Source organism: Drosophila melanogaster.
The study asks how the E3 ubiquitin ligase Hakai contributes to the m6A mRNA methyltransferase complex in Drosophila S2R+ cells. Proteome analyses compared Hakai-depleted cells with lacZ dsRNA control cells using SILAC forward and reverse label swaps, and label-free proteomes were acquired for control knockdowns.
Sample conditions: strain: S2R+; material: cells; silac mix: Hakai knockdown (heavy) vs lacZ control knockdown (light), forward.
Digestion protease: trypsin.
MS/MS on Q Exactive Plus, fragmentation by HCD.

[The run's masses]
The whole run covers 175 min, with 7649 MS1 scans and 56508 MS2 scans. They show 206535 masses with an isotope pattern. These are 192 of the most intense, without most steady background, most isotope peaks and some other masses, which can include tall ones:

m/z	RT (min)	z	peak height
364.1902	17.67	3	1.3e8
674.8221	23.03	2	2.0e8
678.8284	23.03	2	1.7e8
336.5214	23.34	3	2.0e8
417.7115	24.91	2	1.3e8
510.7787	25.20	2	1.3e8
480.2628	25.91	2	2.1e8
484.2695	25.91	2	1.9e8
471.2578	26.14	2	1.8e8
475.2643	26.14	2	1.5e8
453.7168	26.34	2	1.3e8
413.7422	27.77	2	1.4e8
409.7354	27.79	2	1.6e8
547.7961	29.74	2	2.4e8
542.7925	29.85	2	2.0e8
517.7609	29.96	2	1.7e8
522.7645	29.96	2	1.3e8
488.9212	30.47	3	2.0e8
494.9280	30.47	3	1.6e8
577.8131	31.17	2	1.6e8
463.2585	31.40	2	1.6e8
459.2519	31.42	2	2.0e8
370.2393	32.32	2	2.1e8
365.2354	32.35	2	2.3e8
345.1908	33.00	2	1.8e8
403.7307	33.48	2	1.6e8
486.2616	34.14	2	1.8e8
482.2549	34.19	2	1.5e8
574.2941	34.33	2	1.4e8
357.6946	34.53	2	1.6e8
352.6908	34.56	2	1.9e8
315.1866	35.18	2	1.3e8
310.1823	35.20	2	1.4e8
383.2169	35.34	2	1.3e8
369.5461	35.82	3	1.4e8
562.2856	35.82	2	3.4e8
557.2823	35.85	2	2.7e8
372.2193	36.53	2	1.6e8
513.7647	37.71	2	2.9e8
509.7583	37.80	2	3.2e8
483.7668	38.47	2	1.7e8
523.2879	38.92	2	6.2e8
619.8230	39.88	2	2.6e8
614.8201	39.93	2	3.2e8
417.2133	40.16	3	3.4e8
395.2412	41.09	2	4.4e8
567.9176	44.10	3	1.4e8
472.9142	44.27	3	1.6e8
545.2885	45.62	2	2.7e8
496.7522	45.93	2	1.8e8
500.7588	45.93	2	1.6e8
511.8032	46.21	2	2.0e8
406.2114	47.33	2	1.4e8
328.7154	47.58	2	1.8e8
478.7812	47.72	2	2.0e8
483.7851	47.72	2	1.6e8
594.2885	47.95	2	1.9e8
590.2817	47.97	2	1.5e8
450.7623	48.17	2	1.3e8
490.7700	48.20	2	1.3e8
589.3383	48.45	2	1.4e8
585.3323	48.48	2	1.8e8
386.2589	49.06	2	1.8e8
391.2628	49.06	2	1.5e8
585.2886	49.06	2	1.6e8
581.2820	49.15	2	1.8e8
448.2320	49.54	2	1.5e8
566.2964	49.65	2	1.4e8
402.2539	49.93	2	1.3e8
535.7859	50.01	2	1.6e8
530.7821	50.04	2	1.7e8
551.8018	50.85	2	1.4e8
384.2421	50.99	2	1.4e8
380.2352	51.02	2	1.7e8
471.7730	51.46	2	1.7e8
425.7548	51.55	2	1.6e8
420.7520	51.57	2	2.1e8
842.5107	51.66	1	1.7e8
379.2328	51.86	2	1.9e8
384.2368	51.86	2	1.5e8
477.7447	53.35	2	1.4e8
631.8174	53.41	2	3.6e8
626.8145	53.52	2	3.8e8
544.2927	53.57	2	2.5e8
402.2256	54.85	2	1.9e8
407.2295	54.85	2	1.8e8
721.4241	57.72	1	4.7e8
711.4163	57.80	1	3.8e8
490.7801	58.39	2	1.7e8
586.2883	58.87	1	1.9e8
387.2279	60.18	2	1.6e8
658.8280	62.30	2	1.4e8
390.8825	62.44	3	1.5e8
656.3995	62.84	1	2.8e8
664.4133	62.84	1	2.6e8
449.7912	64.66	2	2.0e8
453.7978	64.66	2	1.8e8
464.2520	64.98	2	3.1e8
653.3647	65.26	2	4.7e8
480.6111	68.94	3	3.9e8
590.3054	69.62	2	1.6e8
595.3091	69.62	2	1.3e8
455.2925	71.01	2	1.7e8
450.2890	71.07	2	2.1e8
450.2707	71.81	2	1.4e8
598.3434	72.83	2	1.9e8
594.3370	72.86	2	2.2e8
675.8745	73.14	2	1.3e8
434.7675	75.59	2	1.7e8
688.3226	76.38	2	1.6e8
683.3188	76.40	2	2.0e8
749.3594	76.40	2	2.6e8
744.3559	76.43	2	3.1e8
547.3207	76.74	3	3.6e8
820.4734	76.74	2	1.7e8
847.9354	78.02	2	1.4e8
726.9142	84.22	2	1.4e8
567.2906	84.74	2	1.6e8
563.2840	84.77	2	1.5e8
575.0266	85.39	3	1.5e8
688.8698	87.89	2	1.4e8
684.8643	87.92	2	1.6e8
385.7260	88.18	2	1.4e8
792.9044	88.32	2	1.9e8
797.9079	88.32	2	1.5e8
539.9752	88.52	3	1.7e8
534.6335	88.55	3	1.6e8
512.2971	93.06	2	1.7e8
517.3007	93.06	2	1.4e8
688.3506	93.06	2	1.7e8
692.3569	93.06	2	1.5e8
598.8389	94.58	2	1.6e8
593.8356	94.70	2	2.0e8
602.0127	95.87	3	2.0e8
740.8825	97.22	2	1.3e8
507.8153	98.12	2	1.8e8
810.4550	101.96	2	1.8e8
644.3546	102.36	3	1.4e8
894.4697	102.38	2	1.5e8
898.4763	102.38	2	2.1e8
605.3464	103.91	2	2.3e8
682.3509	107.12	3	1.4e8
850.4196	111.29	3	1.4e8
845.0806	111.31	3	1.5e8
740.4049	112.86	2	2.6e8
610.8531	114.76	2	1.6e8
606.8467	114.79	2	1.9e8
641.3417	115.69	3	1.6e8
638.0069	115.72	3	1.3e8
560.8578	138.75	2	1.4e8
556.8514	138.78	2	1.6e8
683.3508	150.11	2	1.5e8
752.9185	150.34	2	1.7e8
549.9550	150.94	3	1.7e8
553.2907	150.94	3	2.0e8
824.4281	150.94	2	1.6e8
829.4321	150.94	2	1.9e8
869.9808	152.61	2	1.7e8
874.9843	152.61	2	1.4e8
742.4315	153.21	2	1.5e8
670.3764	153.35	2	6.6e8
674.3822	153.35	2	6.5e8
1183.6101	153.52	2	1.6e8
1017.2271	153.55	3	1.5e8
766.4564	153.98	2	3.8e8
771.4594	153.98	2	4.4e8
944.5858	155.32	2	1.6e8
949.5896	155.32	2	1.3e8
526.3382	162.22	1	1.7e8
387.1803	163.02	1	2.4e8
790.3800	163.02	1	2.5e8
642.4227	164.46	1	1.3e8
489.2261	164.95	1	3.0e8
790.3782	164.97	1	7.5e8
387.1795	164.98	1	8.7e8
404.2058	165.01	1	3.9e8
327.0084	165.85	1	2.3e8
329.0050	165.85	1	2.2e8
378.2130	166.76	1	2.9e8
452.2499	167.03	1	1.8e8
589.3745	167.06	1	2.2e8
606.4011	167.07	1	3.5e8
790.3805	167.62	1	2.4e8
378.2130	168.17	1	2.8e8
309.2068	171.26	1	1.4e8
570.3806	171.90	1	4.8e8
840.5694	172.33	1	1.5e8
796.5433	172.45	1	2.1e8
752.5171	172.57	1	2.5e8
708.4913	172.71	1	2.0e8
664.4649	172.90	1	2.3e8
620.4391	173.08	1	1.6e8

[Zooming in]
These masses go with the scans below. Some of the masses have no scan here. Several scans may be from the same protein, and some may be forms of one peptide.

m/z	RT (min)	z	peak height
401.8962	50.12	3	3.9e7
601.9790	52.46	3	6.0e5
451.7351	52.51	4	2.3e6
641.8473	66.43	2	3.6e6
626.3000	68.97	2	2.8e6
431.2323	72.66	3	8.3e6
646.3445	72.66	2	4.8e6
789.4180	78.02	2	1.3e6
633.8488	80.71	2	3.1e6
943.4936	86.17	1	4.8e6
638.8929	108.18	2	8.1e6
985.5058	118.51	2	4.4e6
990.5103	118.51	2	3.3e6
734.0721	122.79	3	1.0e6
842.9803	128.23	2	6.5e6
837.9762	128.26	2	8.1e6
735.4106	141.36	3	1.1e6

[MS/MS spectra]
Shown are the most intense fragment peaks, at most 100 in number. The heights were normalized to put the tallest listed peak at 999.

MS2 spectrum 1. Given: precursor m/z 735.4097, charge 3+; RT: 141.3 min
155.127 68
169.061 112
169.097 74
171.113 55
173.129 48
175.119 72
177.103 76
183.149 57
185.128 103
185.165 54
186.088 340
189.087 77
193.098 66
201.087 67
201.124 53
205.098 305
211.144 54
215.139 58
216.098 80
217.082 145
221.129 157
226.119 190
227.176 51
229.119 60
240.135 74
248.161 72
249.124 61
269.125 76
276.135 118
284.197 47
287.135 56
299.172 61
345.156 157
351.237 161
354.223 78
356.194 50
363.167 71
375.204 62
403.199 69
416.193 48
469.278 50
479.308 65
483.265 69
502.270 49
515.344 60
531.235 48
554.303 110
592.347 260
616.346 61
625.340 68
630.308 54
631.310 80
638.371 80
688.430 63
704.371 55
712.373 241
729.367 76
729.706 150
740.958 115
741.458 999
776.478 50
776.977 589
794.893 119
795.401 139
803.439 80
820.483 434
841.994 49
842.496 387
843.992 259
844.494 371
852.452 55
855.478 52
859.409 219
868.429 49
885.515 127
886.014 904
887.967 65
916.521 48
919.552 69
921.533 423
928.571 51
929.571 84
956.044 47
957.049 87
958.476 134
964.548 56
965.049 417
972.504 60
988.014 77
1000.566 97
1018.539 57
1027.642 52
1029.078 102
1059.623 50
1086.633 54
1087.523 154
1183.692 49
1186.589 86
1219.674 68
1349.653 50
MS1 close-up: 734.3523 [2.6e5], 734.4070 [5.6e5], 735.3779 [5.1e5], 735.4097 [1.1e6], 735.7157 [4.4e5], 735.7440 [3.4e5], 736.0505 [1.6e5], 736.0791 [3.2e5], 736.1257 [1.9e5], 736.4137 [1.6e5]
Leading candidate: FGASASMAPLVLPIVQGVDR[Label:13C(6)15N(4)]R[Label:13C(6)15N(4)] [confident]
Source protein: asparaginase (CG-6428, Q9W4N6)
Annotated peaks: 185.128 (y1+); 351.237 (y2+); 1059.623 (y9+); 741.458 (y13++); 776.977 (y14++); 842.496 (y15++); 886.014 (y16++); 921.533 (y17++); 965.049 (y18++); 1000.566 (y19++); 1029.078 (y20++); 205.098 (b2+); 276.135 (b3+); 363.167 (b4+); 956.044 (y18-H2O++); 345.156 (b4-H2O+); 416.193 (b5-H2O+); 177.103 (a2+); 216.098 (internal GAS); 287.135 (internal GASA)

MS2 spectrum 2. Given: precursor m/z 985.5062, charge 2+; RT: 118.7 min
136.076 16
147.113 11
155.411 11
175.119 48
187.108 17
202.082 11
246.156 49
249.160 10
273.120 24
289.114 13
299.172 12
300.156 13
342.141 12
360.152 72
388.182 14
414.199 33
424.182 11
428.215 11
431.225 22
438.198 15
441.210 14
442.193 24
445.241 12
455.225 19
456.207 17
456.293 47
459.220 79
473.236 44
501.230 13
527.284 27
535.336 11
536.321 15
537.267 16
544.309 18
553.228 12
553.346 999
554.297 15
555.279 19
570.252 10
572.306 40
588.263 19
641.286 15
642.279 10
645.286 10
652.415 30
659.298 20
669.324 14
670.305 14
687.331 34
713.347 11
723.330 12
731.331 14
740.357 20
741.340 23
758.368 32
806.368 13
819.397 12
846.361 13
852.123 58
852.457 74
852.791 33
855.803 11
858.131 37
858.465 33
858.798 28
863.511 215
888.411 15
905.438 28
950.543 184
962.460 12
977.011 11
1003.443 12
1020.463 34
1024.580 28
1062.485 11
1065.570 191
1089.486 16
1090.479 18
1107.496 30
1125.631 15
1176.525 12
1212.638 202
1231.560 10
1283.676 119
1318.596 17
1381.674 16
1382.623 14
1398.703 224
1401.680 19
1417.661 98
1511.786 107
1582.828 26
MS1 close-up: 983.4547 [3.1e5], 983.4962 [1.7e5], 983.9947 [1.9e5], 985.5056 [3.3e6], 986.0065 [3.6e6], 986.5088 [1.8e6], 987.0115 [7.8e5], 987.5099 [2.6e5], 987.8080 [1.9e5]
Leading candidate: VSSNALDAFDSPNVPPLAR [confident]
Source protein: asparaginase (CG-6428, Q9W4N6)
Annotated peaks: 175.119 (y1+); 246.156 (y2+); 456.293 (y4+); 553.346 (y5+); 652.415 (y6+); 863.511 (y8+); 950.543 (y9+); 1065.570 (y10+); 1212.638 (y11+); 1283.676 (y12+); 1398.703 (y13+); 1511.786 (y14+); 1582.828 (y15+); 187.108 (b2+); 388.182 (b4+); 459.220 (b5+); 572.306 (b6+); 687.331 (b7+); 758.368 (b8+); 905.438 (b9+); 1020.463 (b10+); 1107.496 (b11+); 1318.596 (b13+); 1417.661 (b14+); 536.321 (y5-NH3+); 1381.674 (y13-NH3+); 441.210 (b5-H2O+); 442.193 (b5-NH3+); 554.297 (b6-H2O+); 555.279 (b6-NH3+); 669.324 (b7-H2O+); 670.305 (b7-NH3+); 740.357 (b8-H2O+); 741.340 (b8-NH3+); 888.411 (b9-NH3+); 1003.443 (b10-NH3+); 1089.486 (b11-H2O+); 1090.479 (b11-NH3+); 431.225 (a5+); 544.309 (a6+); 202.082 (internal SN); 273.120 (internal SNA); 289.114 (internal SSN); 299.172 (internal NAL); 300.156 (internal ALD); 360.152 (internal SSNA); 414.199 (internal NALD)

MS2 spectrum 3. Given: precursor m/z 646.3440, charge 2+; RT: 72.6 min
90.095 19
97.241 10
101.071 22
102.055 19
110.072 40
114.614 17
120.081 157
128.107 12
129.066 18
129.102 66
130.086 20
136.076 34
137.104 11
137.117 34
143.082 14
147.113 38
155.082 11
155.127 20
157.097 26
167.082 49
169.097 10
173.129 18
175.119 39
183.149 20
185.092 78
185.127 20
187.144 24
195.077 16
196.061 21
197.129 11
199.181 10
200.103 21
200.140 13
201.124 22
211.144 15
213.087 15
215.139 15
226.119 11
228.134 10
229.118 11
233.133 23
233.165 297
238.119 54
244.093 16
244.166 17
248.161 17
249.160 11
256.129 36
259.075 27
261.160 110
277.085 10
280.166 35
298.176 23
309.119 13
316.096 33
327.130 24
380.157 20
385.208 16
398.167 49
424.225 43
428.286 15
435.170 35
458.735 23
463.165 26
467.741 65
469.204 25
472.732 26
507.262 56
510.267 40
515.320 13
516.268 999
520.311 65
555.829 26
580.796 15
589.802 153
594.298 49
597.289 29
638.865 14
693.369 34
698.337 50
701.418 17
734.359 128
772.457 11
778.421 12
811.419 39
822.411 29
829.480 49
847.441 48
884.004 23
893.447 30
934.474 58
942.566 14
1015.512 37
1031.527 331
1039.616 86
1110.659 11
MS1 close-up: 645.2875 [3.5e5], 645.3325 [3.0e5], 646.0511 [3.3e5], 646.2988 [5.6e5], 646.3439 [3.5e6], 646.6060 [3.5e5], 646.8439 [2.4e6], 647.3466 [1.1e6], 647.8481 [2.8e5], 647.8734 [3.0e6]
Leading candidate: IFPSISHSTFR [confident]
Source protein: asparaginase (CG-6428, Q9W4N6)
Annotated peaks: 175.119 (y1+); 510.267 (y4+); 734.359 (y6+); 847.441 (y7+); 424.225 (y7++); 934.474 (y8+); 467.741 (y8++); 1031.527 (y9+); 516.268 (y9++); 589.802 (y10++); 261.160 (b2+); 458.735 (y8-H2O++); 507.262 (y9-H2O++); 580.796 (y10-H2O++); 233.165 (a2+); 157.097 (internal PS-CO); 167.082 (internal PS-H2O); 173.129 (internal SI-CO); 185.092 (internal PS); 201.124 (internal SI); 280.166 (internal PSI-H2O); 298.176 (internal PSI); 385.208 (internal PSIS); 110.072 (imm(H)); 120.081 (imm(F))

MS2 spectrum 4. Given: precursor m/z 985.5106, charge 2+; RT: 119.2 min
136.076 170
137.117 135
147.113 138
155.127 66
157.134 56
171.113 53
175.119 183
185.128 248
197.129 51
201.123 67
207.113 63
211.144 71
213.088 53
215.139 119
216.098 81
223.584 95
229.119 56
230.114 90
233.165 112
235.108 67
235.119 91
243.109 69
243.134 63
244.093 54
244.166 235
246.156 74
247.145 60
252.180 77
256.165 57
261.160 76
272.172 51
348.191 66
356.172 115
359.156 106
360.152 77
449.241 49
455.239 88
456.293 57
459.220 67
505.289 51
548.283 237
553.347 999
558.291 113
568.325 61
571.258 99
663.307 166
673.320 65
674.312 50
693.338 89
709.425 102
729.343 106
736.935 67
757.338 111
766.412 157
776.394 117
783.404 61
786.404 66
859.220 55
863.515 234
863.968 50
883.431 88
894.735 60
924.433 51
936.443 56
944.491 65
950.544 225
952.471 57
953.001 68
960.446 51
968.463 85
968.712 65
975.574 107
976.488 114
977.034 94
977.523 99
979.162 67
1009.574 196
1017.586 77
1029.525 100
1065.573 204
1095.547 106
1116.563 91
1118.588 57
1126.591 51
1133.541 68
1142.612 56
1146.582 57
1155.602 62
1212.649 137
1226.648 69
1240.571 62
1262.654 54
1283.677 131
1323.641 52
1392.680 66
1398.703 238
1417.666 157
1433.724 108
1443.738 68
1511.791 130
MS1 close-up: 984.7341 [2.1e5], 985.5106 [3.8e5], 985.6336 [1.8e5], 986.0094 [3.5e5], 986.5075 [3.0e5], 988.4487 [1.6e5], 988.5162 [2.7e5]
Same precursor as scan 2. Shared peaks include scan 2's y5+, y8+, y9+, y10+, y11+, y12+, y13+ and y14+.
Leading candidate: VSSNALDAFDSPNVPPLAR [fairly confident]
Source protein: asparaginase (CG-6428, Q9W4N6)
Annotated peaks: 175.119 (y1+); 246.156 (y2+); 456.293 (y4+); 553.347 (y5+); 863.515 (y8+); 950.544 (y9+); 1065.573 (y10+); 1212.649 (y11+); 1283.677 (y12+); 1398.703 (y13+); 1511.791 (y14+); 459.220 (b5+); 1417.666 (b14+); 783.404 (y15-NH3++); 360.152 (internal SSNA)

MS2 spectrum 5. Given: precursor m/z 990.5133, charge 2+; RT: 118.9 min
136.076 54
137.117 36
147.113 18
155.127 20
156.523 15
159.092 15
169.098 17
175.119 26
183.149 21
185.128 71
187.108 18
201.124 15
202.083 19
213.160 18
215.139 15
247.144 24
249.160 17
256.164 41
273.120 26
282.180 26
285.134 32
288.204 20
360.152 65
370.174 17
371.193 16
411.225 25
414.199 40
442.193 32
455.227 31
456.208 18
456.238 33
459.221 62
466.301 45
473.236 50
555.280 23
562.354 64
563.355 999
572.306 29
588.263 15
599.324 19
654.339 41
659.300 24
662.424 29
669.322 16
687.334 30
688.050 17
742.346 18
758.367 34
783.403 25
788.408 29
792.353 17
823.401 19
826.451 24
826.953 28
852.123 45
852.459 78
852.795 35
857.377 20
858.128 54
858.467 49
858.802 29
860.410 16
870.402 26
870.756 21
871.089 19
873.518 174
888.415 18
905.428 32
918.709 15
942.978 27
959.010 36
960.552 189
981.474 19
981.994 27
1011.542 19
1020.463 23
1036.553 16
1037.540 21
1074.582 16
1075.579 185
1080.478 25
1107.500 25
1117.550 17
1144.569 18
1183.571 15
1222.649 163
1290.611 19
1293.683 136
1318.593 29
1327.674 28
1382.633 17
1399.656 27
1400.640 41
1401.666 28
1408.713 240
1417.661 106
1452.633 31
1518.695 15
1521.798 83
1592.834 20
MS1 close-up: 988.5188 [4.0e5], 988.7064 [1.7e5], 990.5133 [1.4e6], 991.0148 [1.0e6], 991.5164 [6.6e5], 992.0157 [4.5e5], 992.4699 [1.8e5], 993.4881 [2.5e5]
Relative to scan 4, the neutral mass is about 10.01 Da heavier. Recurring here: that scan's b5+ and b14+. Shifted by that mass: scan 4's y1+ to 185.128, y2+ to 256.164, y4+ to 466.301, y5+ to 563.355, y8+ to 873.518.
Leading candidate: VSSNALDAFDSPNVPPLAR[Label:13C(6)15N(4)] [confident]
Source protein: asparaginase (CG-6428, Q9W4N6)
Annotated peaks: 185.128 (y1+); 256.164 (y2+); 466.301 (y4+); 563.355 (y5+); 662.424 (y6+); 873.518 (y8+); 960.552 (y9+); 1075.579 (y10+); 1222.649 (y11+); 1293.683 (y12+); 1408.713 (y13+); 1521.798 (y14+); 1592.834 (y15+); 187.108 (b2+); 459.221 (b5+); 572.306 (b6+); 687.334 (b7+); 758.367 (b8+); 1020.463 (b10+); 1107.500 (b11+); 1318.593 (b13+); 1417.661 (b14+); 788.408 (y15-NH3++); 169.098 (b2-H2O+); 370.174 (b4-H2O+); 442.193 (b5-NH3+); 555.280 (b6-NH3+); 669.322 (b7-H2O+); 888.415 (b9-NH3+); 1399.656 (b14-H2O+); 1400.640 (b14-NH3+); 981.994 (precursor-NH3++); 202.083 (internal SN); 273.120 (internal SNA); 282.180 (internal PLA); 360.152 (internal SSNA); 371.193 (internal ALDA); 414.199 (internal NALD)

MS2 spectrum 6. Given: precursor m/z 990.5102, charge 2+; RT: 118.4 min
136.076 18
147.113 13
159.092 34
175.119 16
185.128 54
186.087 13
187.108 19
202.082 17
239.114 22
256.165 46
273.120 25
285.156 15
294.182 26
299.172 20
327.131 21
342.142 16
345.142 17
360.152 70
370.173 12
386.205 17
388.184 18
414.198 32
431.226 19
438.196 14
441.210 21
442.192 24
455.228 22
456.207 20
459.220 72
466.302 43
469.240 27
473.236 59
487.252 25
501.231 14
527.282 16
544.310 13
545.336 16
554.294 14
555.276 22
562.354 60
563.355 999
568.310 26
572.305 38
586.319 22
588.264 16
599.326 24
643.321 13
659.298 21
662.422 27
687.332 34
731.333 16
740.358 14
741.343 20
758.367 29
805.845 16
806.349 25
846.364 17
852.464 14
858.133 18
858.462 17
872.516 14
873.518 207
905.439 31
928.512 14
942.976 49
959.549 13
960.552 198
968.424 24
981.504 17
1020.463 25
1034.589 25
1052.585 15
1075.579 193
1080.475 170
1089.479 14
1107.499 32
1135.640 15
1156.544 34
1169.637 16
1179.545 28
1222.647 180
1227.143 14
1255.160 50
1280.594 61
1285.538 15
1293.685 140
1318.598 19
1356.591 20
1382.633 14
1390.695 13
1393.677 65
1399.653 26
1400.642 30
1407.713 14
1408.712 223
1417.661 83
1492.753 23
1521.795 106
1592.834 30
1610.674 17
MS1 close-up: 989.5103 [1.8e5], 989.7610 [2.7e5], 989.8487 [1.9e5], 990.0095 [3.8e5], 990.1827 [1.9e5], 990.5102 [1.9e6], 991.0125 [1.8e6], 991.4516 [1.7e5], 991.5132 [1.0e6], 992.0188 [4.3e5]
The same precursor as scan 5 and at about the same time. The peaks in common include scan 5's y8+, y9+, y10+, y11+, y12+, y13+, y14+ and y15+.
Leading candidate: VSSNALDAFDSPNVPPLAR[Label:13C(6)15N(4)] [confident]
Source protein: asparaginase (CG-6428, Q9W4N6)
Annotated peaks: 185.128 (y1+); 256.165 (y2+); 466.302 (y4+); 563.355 (y5+); 662.422 (y6+); 873.518 (y8+); 960.552 (y9+); 1075.579 (y10+); 1222.647 (y11+); 1293.685 (y12+); 1408.712 (y13+); 1521.795 (y14+); 1592.834 (y15+); 187.108 (b2+); 388.184 (b4+); 459.220 (b5+); 572.305 (b6+); 687.332 (b7+); 758.367 (b8+); 905.439 (b9+); 1020.463 (b10+); 1107.499 (b11+); 1318.598 (b13+); 1417.661 (b14+); 1390.695 (y13-H2O+); 370.173 (b4-H2O+); 441.210 (b5-H2O+); 442.192 (b5-NH3+); 554.294 (b6-H2O+); 555.276 (b6-NH3+); 740.358 (b8-H2O+); 741.343 (b8-NH3+); 1089.479 (b11-H2O+); 1399.653 (b14-H2O+); 1400.642 (b14-NH3+); 431.226 (a5+); 544.310 (a6+); 981.504 (precursor-H2O++); 186.087 (internal NA); 202.082 (internal SN); 273.120 (internal SNA); 294.182 (internal VPP); 299.172 (internal NAL); 360.152 (internal SSNA); 386.205 (internal SNAL); 414.198 (internal NALD)

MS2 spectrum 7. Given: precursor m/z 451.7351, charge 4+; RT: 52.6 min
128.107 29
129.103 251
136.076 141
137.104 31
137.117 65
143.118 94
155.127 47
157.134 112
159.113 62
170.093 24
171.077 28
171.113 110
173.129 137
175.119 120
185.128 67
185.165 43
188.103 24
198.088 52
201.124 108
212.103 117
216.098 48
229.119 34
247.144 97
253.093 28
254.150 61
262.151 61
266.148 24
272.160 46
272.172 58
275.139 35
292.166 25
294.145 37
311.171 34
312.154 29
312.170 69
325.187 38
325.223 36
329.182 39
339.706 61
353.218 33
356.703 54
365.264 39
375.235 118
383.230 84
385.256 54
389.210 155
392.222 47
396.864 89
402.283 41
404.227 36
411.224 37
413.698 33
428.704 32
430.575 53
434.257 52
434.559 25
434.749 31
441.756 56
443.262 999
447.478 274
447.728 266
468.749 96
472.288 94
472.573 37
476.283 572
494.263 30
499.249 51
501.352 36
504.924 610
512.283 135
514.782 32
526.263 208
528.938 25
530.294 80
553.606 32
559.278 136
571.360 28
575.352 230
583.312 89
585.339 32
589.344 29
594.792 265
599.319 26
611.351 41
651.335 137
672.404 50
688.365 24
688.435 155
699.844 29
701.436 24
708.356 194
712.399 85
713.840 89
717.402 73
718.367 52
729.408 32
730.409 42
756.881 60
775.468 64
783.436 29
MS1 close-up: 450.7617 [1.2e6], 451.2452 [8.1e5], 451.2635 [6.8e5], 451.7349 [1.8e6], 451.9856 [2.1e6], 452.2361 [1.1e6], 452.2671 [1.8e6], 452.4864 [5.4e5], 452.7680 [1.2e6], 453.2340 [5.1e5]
Leading candidate: KYPNIHDEEYALRR [confident]
Source protein: asparaginase (CG-6428, Q9W4N6)
Annotated peaks: 175.119 (y1+); 339.706 (y5++); 404.227 (y6++); 468.749 (y7++); 526.263 (y8++); 594.792 (y9++); 396.864 (y9+++); 651.335 (y10++); 434.559 (y10+++); 708.356 (y11++); 472.573 (y11+++); 756.881 (y12++); 504.924 (y12+++); 559.278 (y13+++); 292.166 (b2+); 699.844 (y11-NH3++); 275.139 (b2-NH3+); 599.319 (b5-NH3+); 447.478 (precursor-NH3++++); 325.187 (internal PNI); 136.076 (imm(Y)); 447.728 (precursor-NH3++++ isotope)

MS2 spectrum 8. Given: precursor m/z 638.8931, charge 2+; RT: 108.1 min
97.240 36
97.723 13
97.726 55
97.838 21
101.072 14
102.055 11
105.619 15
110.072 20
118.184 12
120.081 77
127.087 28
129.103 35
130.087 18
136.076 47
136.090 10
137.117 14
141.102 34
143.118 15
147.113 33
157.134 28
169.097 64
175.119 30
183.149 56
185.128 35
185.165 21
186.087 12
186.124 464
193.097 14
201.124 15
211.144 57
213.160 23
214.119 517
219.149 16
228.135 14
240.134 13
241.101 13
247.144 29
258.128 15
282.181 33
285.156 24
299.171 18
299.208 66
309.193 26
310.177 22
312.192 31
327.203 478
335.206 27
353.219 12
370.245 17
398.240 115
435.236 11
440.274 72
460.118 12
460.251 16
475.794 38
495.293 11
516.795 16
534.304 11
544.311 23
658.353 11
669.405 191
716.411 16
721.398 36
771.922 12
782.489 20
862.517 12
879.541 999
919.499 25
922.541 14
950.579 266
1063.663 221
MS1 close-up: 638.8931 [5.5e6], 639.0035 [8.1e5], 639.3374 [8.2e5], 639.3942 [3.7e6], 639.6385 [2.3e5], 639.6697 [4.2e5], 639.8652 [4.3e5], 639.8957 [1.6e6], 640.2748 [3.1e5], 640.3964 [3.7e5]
Leading candidate: NVLAPIPNALVR [fairly confident]
Source protein: asparaginase (CG-6428, Q9W4N6)
Annotated peaks: 175.119 (y1+); 669.405 (y6+); 335.206 (y6++); 782.489 (y7+); 879.541 (y8+); 440.274 (y8++); 950.579 (y9+); 475.794 (y9++); 1063.663 (y10+); 214.119 (b2+); 327.203 (b3+); 398.240 (b4+); 495.293 (b5+); 370.245 (y3-NH3+); 862.517 (y8-NH3+); 309.193 (b3-H2O+); 310.177 (b3-NH3+); 186.124 (a2+); 299.208 (a3+); 141.102 (internal AP-CO); 157.134 (internal LA-CO); 169.097 (internal AP); 183.149 (internal PI-CO); 185.128 (internal LA); 185.165 (internal VL-CO); 186.087 (internal NA); 211.144 (internal PI); 213.160 (internal VL); 282.181 (internal LAP); 299.171 (internal NAL)

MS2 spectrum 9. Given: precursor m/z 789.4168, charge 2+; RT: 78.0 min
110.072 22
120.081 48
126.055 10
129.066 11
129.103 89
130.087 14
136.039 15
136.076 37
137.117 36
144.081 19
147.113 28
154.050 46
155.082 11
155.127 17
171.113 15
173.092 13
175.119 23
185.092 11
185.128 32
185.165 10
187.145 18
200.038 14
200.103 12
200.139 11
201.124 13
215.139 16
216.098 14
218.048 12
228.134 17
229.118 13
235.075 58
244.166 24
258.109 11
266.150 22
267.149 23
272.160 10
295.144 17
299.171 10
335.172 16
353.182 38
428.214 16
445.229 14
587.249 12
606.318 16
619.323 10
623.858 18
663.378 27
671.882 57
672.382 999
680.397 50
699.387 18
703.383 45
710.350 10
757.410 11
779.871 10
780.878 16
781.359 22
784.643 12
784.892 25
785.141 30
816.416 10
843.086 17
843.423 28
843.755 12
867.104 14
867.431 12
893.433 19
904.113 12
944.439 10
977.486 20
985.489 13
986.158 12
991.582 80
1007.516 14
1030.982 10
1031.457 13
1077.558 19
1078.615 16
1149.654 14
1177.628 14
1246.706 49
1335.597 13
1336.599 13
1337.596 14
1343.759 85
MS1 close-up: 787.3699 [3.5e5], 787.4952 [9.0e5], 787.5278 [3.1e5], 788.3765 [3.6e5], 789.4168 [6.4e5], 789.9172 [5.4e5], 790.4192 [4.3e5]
Leading candidate: SM[Oxidation]PPASPTLPSPTIR[Label:13C(6)15N(4)] [confident]
Source protein: asparaginase (CG-6428, Q9W4N6)
Annotated peaks: 185.128 (y1+); 680.397 (y6+); 991.582 (y9+); 1078.615 (y10+); 1149.654 (y11+); 1246.706 (y12+); 623.858 (y12++); 1343.759 (y13+); 672.382 (y13++); 235.075 (b2+); 587.249 (b6+); 663.378 (y6-NH3+); 977.486 (b10-H2O+); 185.092 (internal SP); 187.145 (internal TL-CO); 215.139 (internal TL); 266.150 (internal PPA); 353.182 (internal PPAS)

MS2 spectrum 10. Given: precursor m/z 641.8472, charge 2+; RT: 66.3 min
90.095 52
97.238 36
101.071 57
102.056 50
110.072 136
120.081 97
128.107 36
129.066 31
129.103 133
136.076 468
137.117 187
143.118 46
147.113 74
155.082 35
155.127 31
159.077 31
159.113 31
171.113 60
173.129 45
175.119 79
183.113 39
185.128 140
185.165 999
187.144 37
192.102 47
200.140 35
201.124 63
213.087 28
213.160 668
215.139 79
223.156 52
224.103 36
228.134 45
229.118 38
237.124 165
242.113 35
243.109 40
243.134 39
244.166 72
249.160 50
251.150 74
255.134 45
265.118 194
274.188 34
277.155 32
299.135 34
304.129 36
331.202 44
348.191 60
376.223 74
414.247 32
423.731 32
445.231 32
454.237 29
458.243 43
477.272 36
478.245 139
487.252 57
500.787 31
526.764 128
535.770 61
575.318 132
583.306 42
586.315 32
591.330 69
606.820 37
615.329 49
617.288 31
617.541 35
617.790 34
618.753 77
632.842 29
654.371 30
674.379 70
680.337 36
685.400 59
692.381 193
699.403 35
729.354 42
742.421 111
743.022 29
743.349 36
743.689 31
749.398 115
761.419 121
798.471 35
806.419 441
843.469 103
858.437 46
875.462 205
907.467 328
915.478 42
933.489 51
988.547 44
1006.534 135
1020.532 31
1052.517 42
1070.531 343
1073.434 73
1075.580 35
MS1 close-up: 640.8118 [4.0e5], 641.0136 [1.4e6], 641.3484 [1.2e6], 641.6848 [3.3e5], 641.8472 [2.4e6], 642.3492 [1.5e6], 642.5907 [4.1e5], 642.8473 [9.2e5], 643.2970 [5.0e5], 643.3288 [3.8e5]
Leading candidate: VIYTGGTIGM[Oxidation]VR [confident]
Source protein: asparaginase (CG-6428, Q9W4N6)
Annotated peaks: 175.119 (y1+); 274.188 (y2+); 478.245 (y4+); 591.330 (y5+); 692.381 (y6+); 749.398 (y7+); 806.419 (y8+); 907.467 (y9+); 454.237 (y9++); 1070.531 (y10+); 535.770 (y10++); 213.160 (b2+); 376.223 (b3+); 477.272 (b4+); 414.247 (y4-CH4SO+); 685.400 (y7-CH4SO+); 742.421 (y8-CH4SO+); 843.469 (y9-CH4SO+); 445.231 (y9-H2O++); 1006.534 (y10-CH4SO+); 1052.517 (y10-H2O+); 526.764 (y10-H2O++); 583.306 (y11-H2O++); 185.165 (a2+); 632.842 (precursor-H2O++); 143.118 (internal IG-CO); 159.077 (internal TG); 171.113 (internal IG); 187.144 (internal TI-CO); 215.139 (internal TI); 237.124 (internal YT-CO); 249.160 (internal IY-CO); 265.118 (internal YT); 277.155 (internal IY); 136.076 (imm(Y))

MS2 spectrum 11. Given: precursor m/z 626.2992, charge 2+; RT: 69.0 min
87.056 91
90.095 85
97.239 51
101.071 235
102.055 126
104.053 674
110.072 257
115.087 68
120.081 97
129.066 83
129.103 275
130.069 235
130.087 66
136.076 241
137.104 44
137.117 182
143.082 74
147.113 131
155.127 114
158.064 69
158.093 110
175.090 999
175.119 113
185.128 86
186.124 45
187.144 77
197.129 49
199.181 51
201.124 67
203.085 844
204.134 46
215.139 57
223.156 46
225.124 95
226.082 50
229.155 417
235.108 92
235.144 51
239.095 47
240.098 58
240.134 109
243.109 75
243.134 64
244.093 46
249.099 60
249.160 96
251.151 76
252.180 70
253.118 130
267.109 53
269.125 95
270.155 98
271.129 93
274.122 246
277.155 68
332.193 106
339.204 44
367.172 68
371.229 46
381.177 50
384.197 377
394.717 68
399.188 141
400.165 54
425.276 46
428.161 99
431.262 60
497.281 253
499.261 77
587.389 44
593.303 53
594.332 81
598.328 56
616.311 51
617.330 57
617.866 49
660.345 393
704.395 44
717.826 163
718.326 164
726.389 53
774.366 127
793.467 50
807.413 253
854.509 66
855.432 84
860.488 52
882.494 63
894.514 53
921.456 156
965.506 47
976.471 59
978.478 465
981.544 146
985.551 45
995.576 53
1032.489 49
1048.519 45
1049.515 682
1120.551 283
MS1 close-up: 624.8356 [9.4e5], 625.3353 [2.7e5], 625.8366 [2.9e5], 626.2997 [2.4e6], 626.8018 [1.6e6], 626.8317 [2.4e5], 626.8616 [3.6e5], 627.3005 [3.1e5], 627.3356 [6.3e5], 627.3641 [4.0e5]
Leading candidate: no reliable match

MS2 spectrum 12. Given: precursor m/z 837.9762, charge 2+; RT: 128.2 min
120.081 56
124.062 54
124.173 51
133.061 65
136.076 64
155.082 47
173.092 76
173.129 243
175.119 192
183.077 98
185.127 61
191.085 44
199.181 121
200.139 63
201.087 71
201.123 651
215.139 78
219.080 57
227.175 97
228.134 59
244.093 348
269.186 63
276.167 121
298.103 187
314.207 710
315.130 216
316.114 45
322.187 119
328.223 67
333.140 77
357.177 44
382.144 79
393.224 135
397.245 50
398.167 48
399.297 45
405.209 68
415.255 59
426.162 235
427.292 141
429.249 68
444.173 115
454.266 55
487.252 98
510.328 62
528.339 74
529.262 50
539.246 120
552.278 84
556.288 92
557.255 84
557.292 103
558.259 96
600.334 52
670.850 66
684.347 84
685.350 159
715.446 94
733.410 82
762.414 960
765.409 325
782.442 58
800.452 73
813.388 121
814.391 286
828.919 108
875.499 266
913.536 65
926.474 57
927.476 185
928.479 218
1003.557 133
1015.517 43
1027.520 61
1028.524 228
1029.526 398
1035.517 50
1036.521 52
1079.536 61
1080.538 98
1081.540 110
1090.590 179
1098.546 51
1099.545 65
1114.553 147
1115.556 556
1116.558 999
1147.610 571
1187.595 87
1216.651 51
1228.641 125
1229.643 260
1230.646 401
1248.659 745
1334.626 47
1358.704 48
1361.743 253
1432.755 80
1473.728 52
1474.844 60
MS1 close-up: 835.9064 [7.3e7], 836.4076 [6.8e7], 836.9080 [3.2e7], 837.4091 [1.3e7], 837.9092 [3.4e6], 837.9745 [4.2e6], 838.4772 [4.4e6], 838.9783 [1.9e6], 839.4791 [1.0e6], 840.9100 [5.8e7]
Leading candidate: TVIITGSQIPIFETR [confident]
Source protein: asparaginase (CG-6428, Q9W4N6)
Annotated peaks: 175.119 (y1+); 276.167 (y2+); 405.209 (y3+); 552.278 (y4+); 762.414 (y6+); 875.499 (y7+); 1003.557 (y8+); 1090.590 (y9+); 1147.610 (y10+); 1248.659 (y11+); 1361.743 (y12+); 201.123 (b2+); 314.207 (b3+); 427.292 (b4+); 528.339 (b5+); 800.452 (b8+); 913.536 (b9+); 429.249 (y7-H2O++); 1230.646 (y11-H2O+); 510.328 (b5-H2O+); 782.442 (b8-H2O+); 173.129 (a2+); 399.297 (a4+); 199.181 (internal II-CO); 215.139 (internal IT); 227.175 (internal II); 328.223 (internal IIT); 487.252 (internal PIFE); 120.081 (imm(F))

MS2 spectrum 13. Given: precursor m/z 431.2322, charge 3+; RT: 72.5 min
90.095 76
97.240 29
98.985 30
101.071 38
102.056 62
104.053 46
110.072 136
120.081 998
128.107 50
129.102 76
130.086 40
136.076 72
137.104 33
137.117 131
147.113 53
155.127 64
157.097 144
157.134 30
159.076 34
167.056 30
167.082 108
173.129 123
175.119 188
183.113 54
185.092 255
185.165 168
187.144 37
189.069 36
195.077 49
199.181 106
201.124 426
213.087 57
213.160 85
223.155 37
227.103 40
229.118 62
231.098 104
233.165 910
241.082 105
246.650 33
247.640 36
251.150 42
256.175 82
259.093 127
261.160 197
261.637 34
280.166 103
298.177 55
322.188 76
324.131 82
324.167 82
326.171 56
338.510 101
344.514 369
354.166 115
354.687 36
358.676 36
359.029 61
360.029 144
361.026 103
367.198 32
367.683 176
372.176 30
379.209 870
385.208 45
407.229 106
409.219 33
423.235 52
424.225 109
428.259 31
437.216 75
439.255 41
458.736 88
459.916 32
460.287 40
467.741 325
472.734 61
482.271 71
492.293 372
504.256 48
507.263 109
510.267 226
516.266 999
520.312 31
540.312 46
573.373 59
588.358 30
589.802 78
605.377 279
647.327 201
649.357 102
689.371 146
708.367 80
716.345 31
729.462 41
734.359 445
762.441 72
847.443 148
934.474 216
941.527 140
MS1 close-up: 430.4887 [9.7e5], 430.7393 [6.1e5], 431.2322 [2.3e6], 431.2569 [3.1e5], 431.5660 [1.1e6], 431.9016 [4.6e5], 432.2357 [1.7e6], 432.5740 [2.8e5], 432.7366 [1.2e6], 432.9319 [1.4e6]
Same neutral mass as scan 3, in a different charge state and at about the same time. Recurring here: that scan's y4+, y6+, y7+, y7++, y8+, y8++, y9++ and y10++.
Leading candidate: IFPSISHSTFR [confident]
Source protein: asparaginase (CG-6428, Q9W4N6)
Annotated peaks: 175.119 (y1+); 322.188 (y2+); 423.235 (y3+); 510.267 (y4+); 647.327 (y5+); 324.167 (y5++); 734.359 (y6+); 367.683 (y6++); 847.443 (y7+); 424.225 (y7++); 934.474 (y8+); 467.741 (y8++); 516.266 (y9++); 344.514 (y9+++); 589.802 (y10++); 261.160 (b2+); 716.345 (y6-H2O+); 358.676 (y6-H2O++); 458.736 (y8-H2O++); 507.263 (y9-H2O++); 233.165 (a2+); 157.097 (internal PS-CO); 167.082 (internal PS-H2O); 173.129 (internal SI-CO); 183.113 (internal SI-H2O); 185.092 (internal PS); 201.124 (internal SI); 280.166 (internal PSI-H2O); 298.177 (internal PSI); 385.208 (internal PSIS); 110.072 (imm(H)); 120.081 (imm(F))

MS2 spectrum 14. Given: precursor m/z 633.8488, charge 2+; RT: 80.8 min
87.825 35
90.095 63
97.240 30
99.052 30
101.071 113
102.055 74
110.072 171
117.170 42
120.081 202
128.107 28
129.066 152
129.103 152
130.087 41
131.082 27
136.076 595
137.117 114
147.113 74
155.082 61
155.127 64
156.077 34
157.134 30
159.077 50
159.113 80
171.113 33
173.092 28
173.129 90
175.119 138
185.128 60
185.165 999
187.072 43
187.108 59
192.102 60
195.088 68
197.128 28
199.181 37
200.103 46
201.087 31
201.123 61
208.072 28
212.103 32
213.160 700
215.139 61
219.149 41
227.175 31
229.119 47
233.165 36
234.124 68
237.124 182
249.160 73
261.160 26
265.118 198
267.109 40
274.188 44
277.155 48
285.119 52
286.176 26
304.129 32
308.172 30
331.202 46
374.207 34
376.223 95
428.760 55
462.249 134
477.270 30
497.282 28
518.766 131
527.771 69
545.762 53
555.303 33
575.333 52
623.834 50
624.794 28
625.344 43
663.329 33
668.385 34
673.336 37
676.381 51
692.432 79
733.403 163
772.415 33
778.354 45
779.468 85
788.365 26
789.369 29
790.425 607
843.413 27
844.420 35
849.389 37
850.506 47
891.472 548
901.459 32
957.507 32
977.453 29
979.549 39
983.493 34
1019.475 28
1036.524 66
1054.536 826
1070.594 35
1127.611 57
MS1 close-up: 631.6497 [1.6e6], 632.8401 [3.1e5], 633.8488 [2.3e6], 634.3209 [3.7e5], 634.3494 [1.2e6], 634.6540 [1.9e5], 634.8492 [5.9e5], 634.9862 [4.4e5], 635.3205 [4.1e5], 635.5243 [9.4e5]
Relative to scan 10, this peptide measures about 16.00 Da lighter. Shared peaks include that scan's b2+, b3+, b4+, y1+ and y2+. Moved by the same mass: that scan's y4+ to 462.249, y5+ to 575.333, y6+ to 676.381, y7+ to 733.403, y8+ to 790.425.
Leading candidate: VIYTGGTIGMVR [confident]
Source protein: asparaginase (CG-6428, Q9W4N6)
Annotated peaks: 175.119 (y1+); 274.188 (y2+); 462.249 (y4+); 575.333 (y5+); 676.381 (y6+); 733.403 (y7+); 790.425 (y8+); 891.472 (y9+); 1054.536 (y10+); 527.771 (y10++); 213.160 (b2+); 376.223 (b3+); 477.270 (b4+); 772.415 (y8-H2O+); 1036.524 (y10-H2O+); 518.766 (y10-H2O++); 185.165 (a2+); 131.082 (internal TG-CO); 159.077 (internal TG); 171.113 (internal IG); 197.128 (internal TI-H2O); 215.139 (internal TI); 237.124 (internal YT-CO); 249.160 (internal IY-CO); 265.118 (internal YT); 277.155 (internal IY); 136.076 (imm(Y))

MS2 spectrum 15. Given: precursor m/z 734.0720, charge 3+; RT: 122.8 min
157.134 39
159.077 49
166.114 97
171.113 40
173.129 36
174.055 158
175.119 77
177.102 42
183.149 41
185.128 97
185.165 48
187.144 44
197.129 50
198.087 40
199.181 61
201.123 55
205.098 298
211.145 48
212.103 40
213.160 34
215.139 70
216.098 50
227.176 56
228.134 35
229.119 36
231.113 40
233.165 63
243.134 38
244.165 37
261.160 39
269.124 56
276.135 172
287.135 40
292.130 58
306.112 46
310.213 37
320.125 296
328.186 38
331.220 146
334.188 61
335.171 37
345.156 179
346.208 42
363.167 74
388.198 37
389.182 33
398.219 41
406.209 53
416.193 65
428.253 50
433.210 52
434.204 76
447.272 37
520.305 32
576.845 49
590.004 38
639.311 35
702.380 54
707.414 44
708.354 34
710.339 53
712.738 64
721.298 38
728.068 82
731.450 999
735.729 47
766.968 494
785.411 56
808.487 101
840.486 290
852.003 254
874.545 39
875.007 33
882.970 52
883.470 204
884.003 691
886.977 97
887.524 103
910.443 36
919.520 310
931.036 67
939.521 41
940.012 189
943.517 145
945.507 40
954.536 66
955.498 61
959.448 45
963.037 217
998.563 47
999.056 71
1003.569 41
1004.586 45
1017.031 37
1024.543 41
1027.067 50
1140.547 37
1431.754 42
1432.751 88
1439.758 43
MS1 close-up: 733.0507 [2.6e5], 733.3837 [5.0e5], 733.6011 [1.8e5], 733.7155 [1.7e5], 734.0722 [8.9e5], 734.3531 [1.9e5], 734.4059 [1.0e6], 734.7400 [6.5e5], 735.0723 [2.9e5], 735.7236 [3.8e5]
Compared with scan 1, this peptide measures about 4.01 Da lighter. Shared peaks include that scan's b2+, b3+ and b4+. Shifted by that mass, divided by the ion's charge: that scan's y15++ to 840.486, y16++ to 884.003, y17++ to 919.520, y18++ to 963.037, y19++ to 998.563.
Leading candidate: FGASASM[Oxidation]APLVLPIVQGVDRR [confident]
Source protein: asparaginase (CG-6428, Q9W4N6)
Annotated peaks: 175.119 (y1+); 331.220 (y2+); 166.114 (y2++); 520.305 (y9++); 576.845 (y10++); 731.450 (y13++); 766.968 (y14++); 840.486 (y15++); 884.003 (y16++); 919.520 (y17++); 963.037 (y18++); 998.563 (y19++); 1027.067 (y20++); 205.098 (b2+); 276.135 (b3+); 363.167 (b4+); 434.204 (b5+); 808.487 (y15-CH4SO++); 852.003 (y16-CH4SO++); 887.524 (y17-CH4SO++); 931.036 (y18-CH4SO++); 345.156 (b4-H2O+); 416.193 (b5-H2O+); 721.298 (b8-H2O+); 177.102 (a2+); 335.171 (a4+); 406.209 (a5+); 712.738 (precursor-CH4SO+++); 728.068 (precursor-H2O+++); 159.077 (internal AS); 183.149 (internal PL-CO); 185.165 (internal LV-CO); 198.087 (internal GAS-H2O); 211.145 (internal PL); 213.160 (internal LV); 216.098 (internal GAS); 228.134 (internal VQ); 287.135 (internal GASA); 306.112 (internal ASM[Oxidation]); 310.213 (internal PLV); 999.056 (y19++ isotope)

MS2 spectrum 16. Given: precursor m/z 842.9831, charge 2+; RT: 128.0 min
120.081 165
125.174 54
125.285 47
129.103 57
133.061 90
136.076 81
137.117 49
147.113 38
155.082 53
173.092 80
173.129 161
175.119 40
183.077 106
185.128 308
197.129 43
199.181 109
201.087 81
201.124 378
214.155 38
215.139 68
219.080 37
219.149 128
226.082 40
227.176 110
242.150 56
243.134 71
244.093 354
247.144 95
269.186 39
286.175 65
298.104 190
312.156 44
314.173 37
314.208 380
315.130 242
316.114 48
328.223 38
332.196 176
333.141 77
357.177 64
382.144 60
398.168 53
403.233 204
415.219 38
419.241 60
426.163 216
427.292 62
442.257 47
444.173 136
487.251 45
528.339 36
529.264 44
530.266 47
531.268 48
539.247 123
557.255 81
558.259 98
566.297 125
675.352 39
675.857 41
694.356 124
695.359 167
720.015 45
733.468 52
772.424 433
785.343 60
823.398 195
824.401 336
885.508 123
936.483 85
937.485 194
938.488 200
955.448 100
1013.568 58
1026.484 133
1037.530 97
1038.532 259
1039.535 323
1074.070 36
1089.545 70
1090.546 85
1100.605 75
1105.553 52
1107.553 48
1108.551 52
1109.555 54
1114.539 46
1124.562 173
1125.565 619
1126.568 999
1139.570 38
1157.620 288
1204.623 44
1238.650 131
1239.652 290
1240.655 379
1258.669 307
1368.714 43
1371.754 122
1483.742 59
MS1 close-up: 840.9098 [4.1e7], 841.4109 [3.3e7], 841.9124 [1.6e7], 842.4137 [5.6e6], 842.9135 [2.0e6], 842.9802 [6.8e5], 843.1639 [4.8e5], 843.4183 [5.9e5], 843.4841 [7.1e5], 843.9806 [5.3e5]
Against scan 12, the neutral mass is about 10.01 Da heavier. The peaks in common include that scan's b2+, b3+, b4+ and b5+. Shifted by that mass: that scan's y1+ to 185.128, y2+ to 286.175, y3+ to 415.219, y6+ to 772.424, y7+ to 885.508.
Leading candidate: TVIITGSQIPIFETR[Label:13C(6)15N(4)] [confident]
Source protein: asparaginase (CG-6428, Q9W4N6)
Annotated peaks: 185.128 (y1+); 286.175 (y2+); 415.219 (y3+); 772.424 (y6+); 885.508 (y7+); 1013.568 (y8+); 1100.605 (y9+); 1157.620 (y10+); 1258.669 (y11+); 1371.754 (y12+); 201.124 (b2+); 314.208 (b3+); 427.292 (b4+); 528.339 (b5+); 1240.655 (y11-H2O+); 173.129 (a2+); 328.223 (internal IIT); 120.081 (imm(F))

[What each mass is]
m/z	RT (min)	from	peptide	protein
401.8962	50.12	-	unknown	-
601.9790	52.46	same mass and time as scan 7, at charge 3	KYPNIHDEEYALRR	asparaginase (Q9W4N6)
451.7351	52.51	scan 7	KYPNIHDEEYALRR	asparaginase (Q9W4N6)
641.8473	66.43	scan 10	VIYTGGTIGM[Oxidation]VR	asparaginase (Q9W4N6)
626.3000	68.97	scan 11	unknown	-
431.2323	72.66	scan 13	IFPSISHSTFR	asparaginase (Q9W4N6)
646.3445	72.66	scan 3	IFPSISHSTFR	asparaginase (Q9W4N6)
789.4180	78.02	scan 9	SM[Oxidation]PPASPTLPSPTIR[Label:13C(6)15N(4)]	asparaginase (Q9W4N6)
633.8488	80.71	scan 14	VIYTGGTIGMVR	asparaginase (Q9W4N6)
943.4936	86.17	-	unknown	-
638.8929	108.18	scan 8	NVLAPIPNALVR	asparaginase (Q9W4N6)
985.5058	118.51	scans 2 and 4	VSSNALDAFDSPNVPPLAR	asparaginase (Q9W4N6)
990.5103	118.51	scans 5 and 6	VSSNALDAFDSPNVPPLAR[Label:13C(6)15N(4)]	asparaginase (Q9W4N6)
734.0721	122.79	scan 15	FGASASM[Oxidation]APLVLPIVQGVDRR	asparaginase (Q9W4N6)
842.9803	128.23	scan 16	TVIITGSQIPIFETR[Label:13C(6)15N(4)]	asparaginase (Q9W4N6)
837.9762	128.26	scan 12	TVIITGSQIPIFETR	asparaginase (Q9W4N6)
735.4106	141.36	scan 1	FGASASMAPLVLPIVQGVDR[Label:13C(6)15N(4)]R[Label:13C(6)15N(4)]	asparaginase (Q9W4N6)

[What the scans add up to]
- Scans 1, 2, 3, 4, 5, 6, 7, 8, 9, 10, 12, 13, 14, 15 and 16: 8 peptides of asparaginase (CG-6428, Q9W4N6). These scans cover residues 20-34, 54-65, 69-80, 84-118, 183-197, 236-254 and 290-300 of its 631 residues.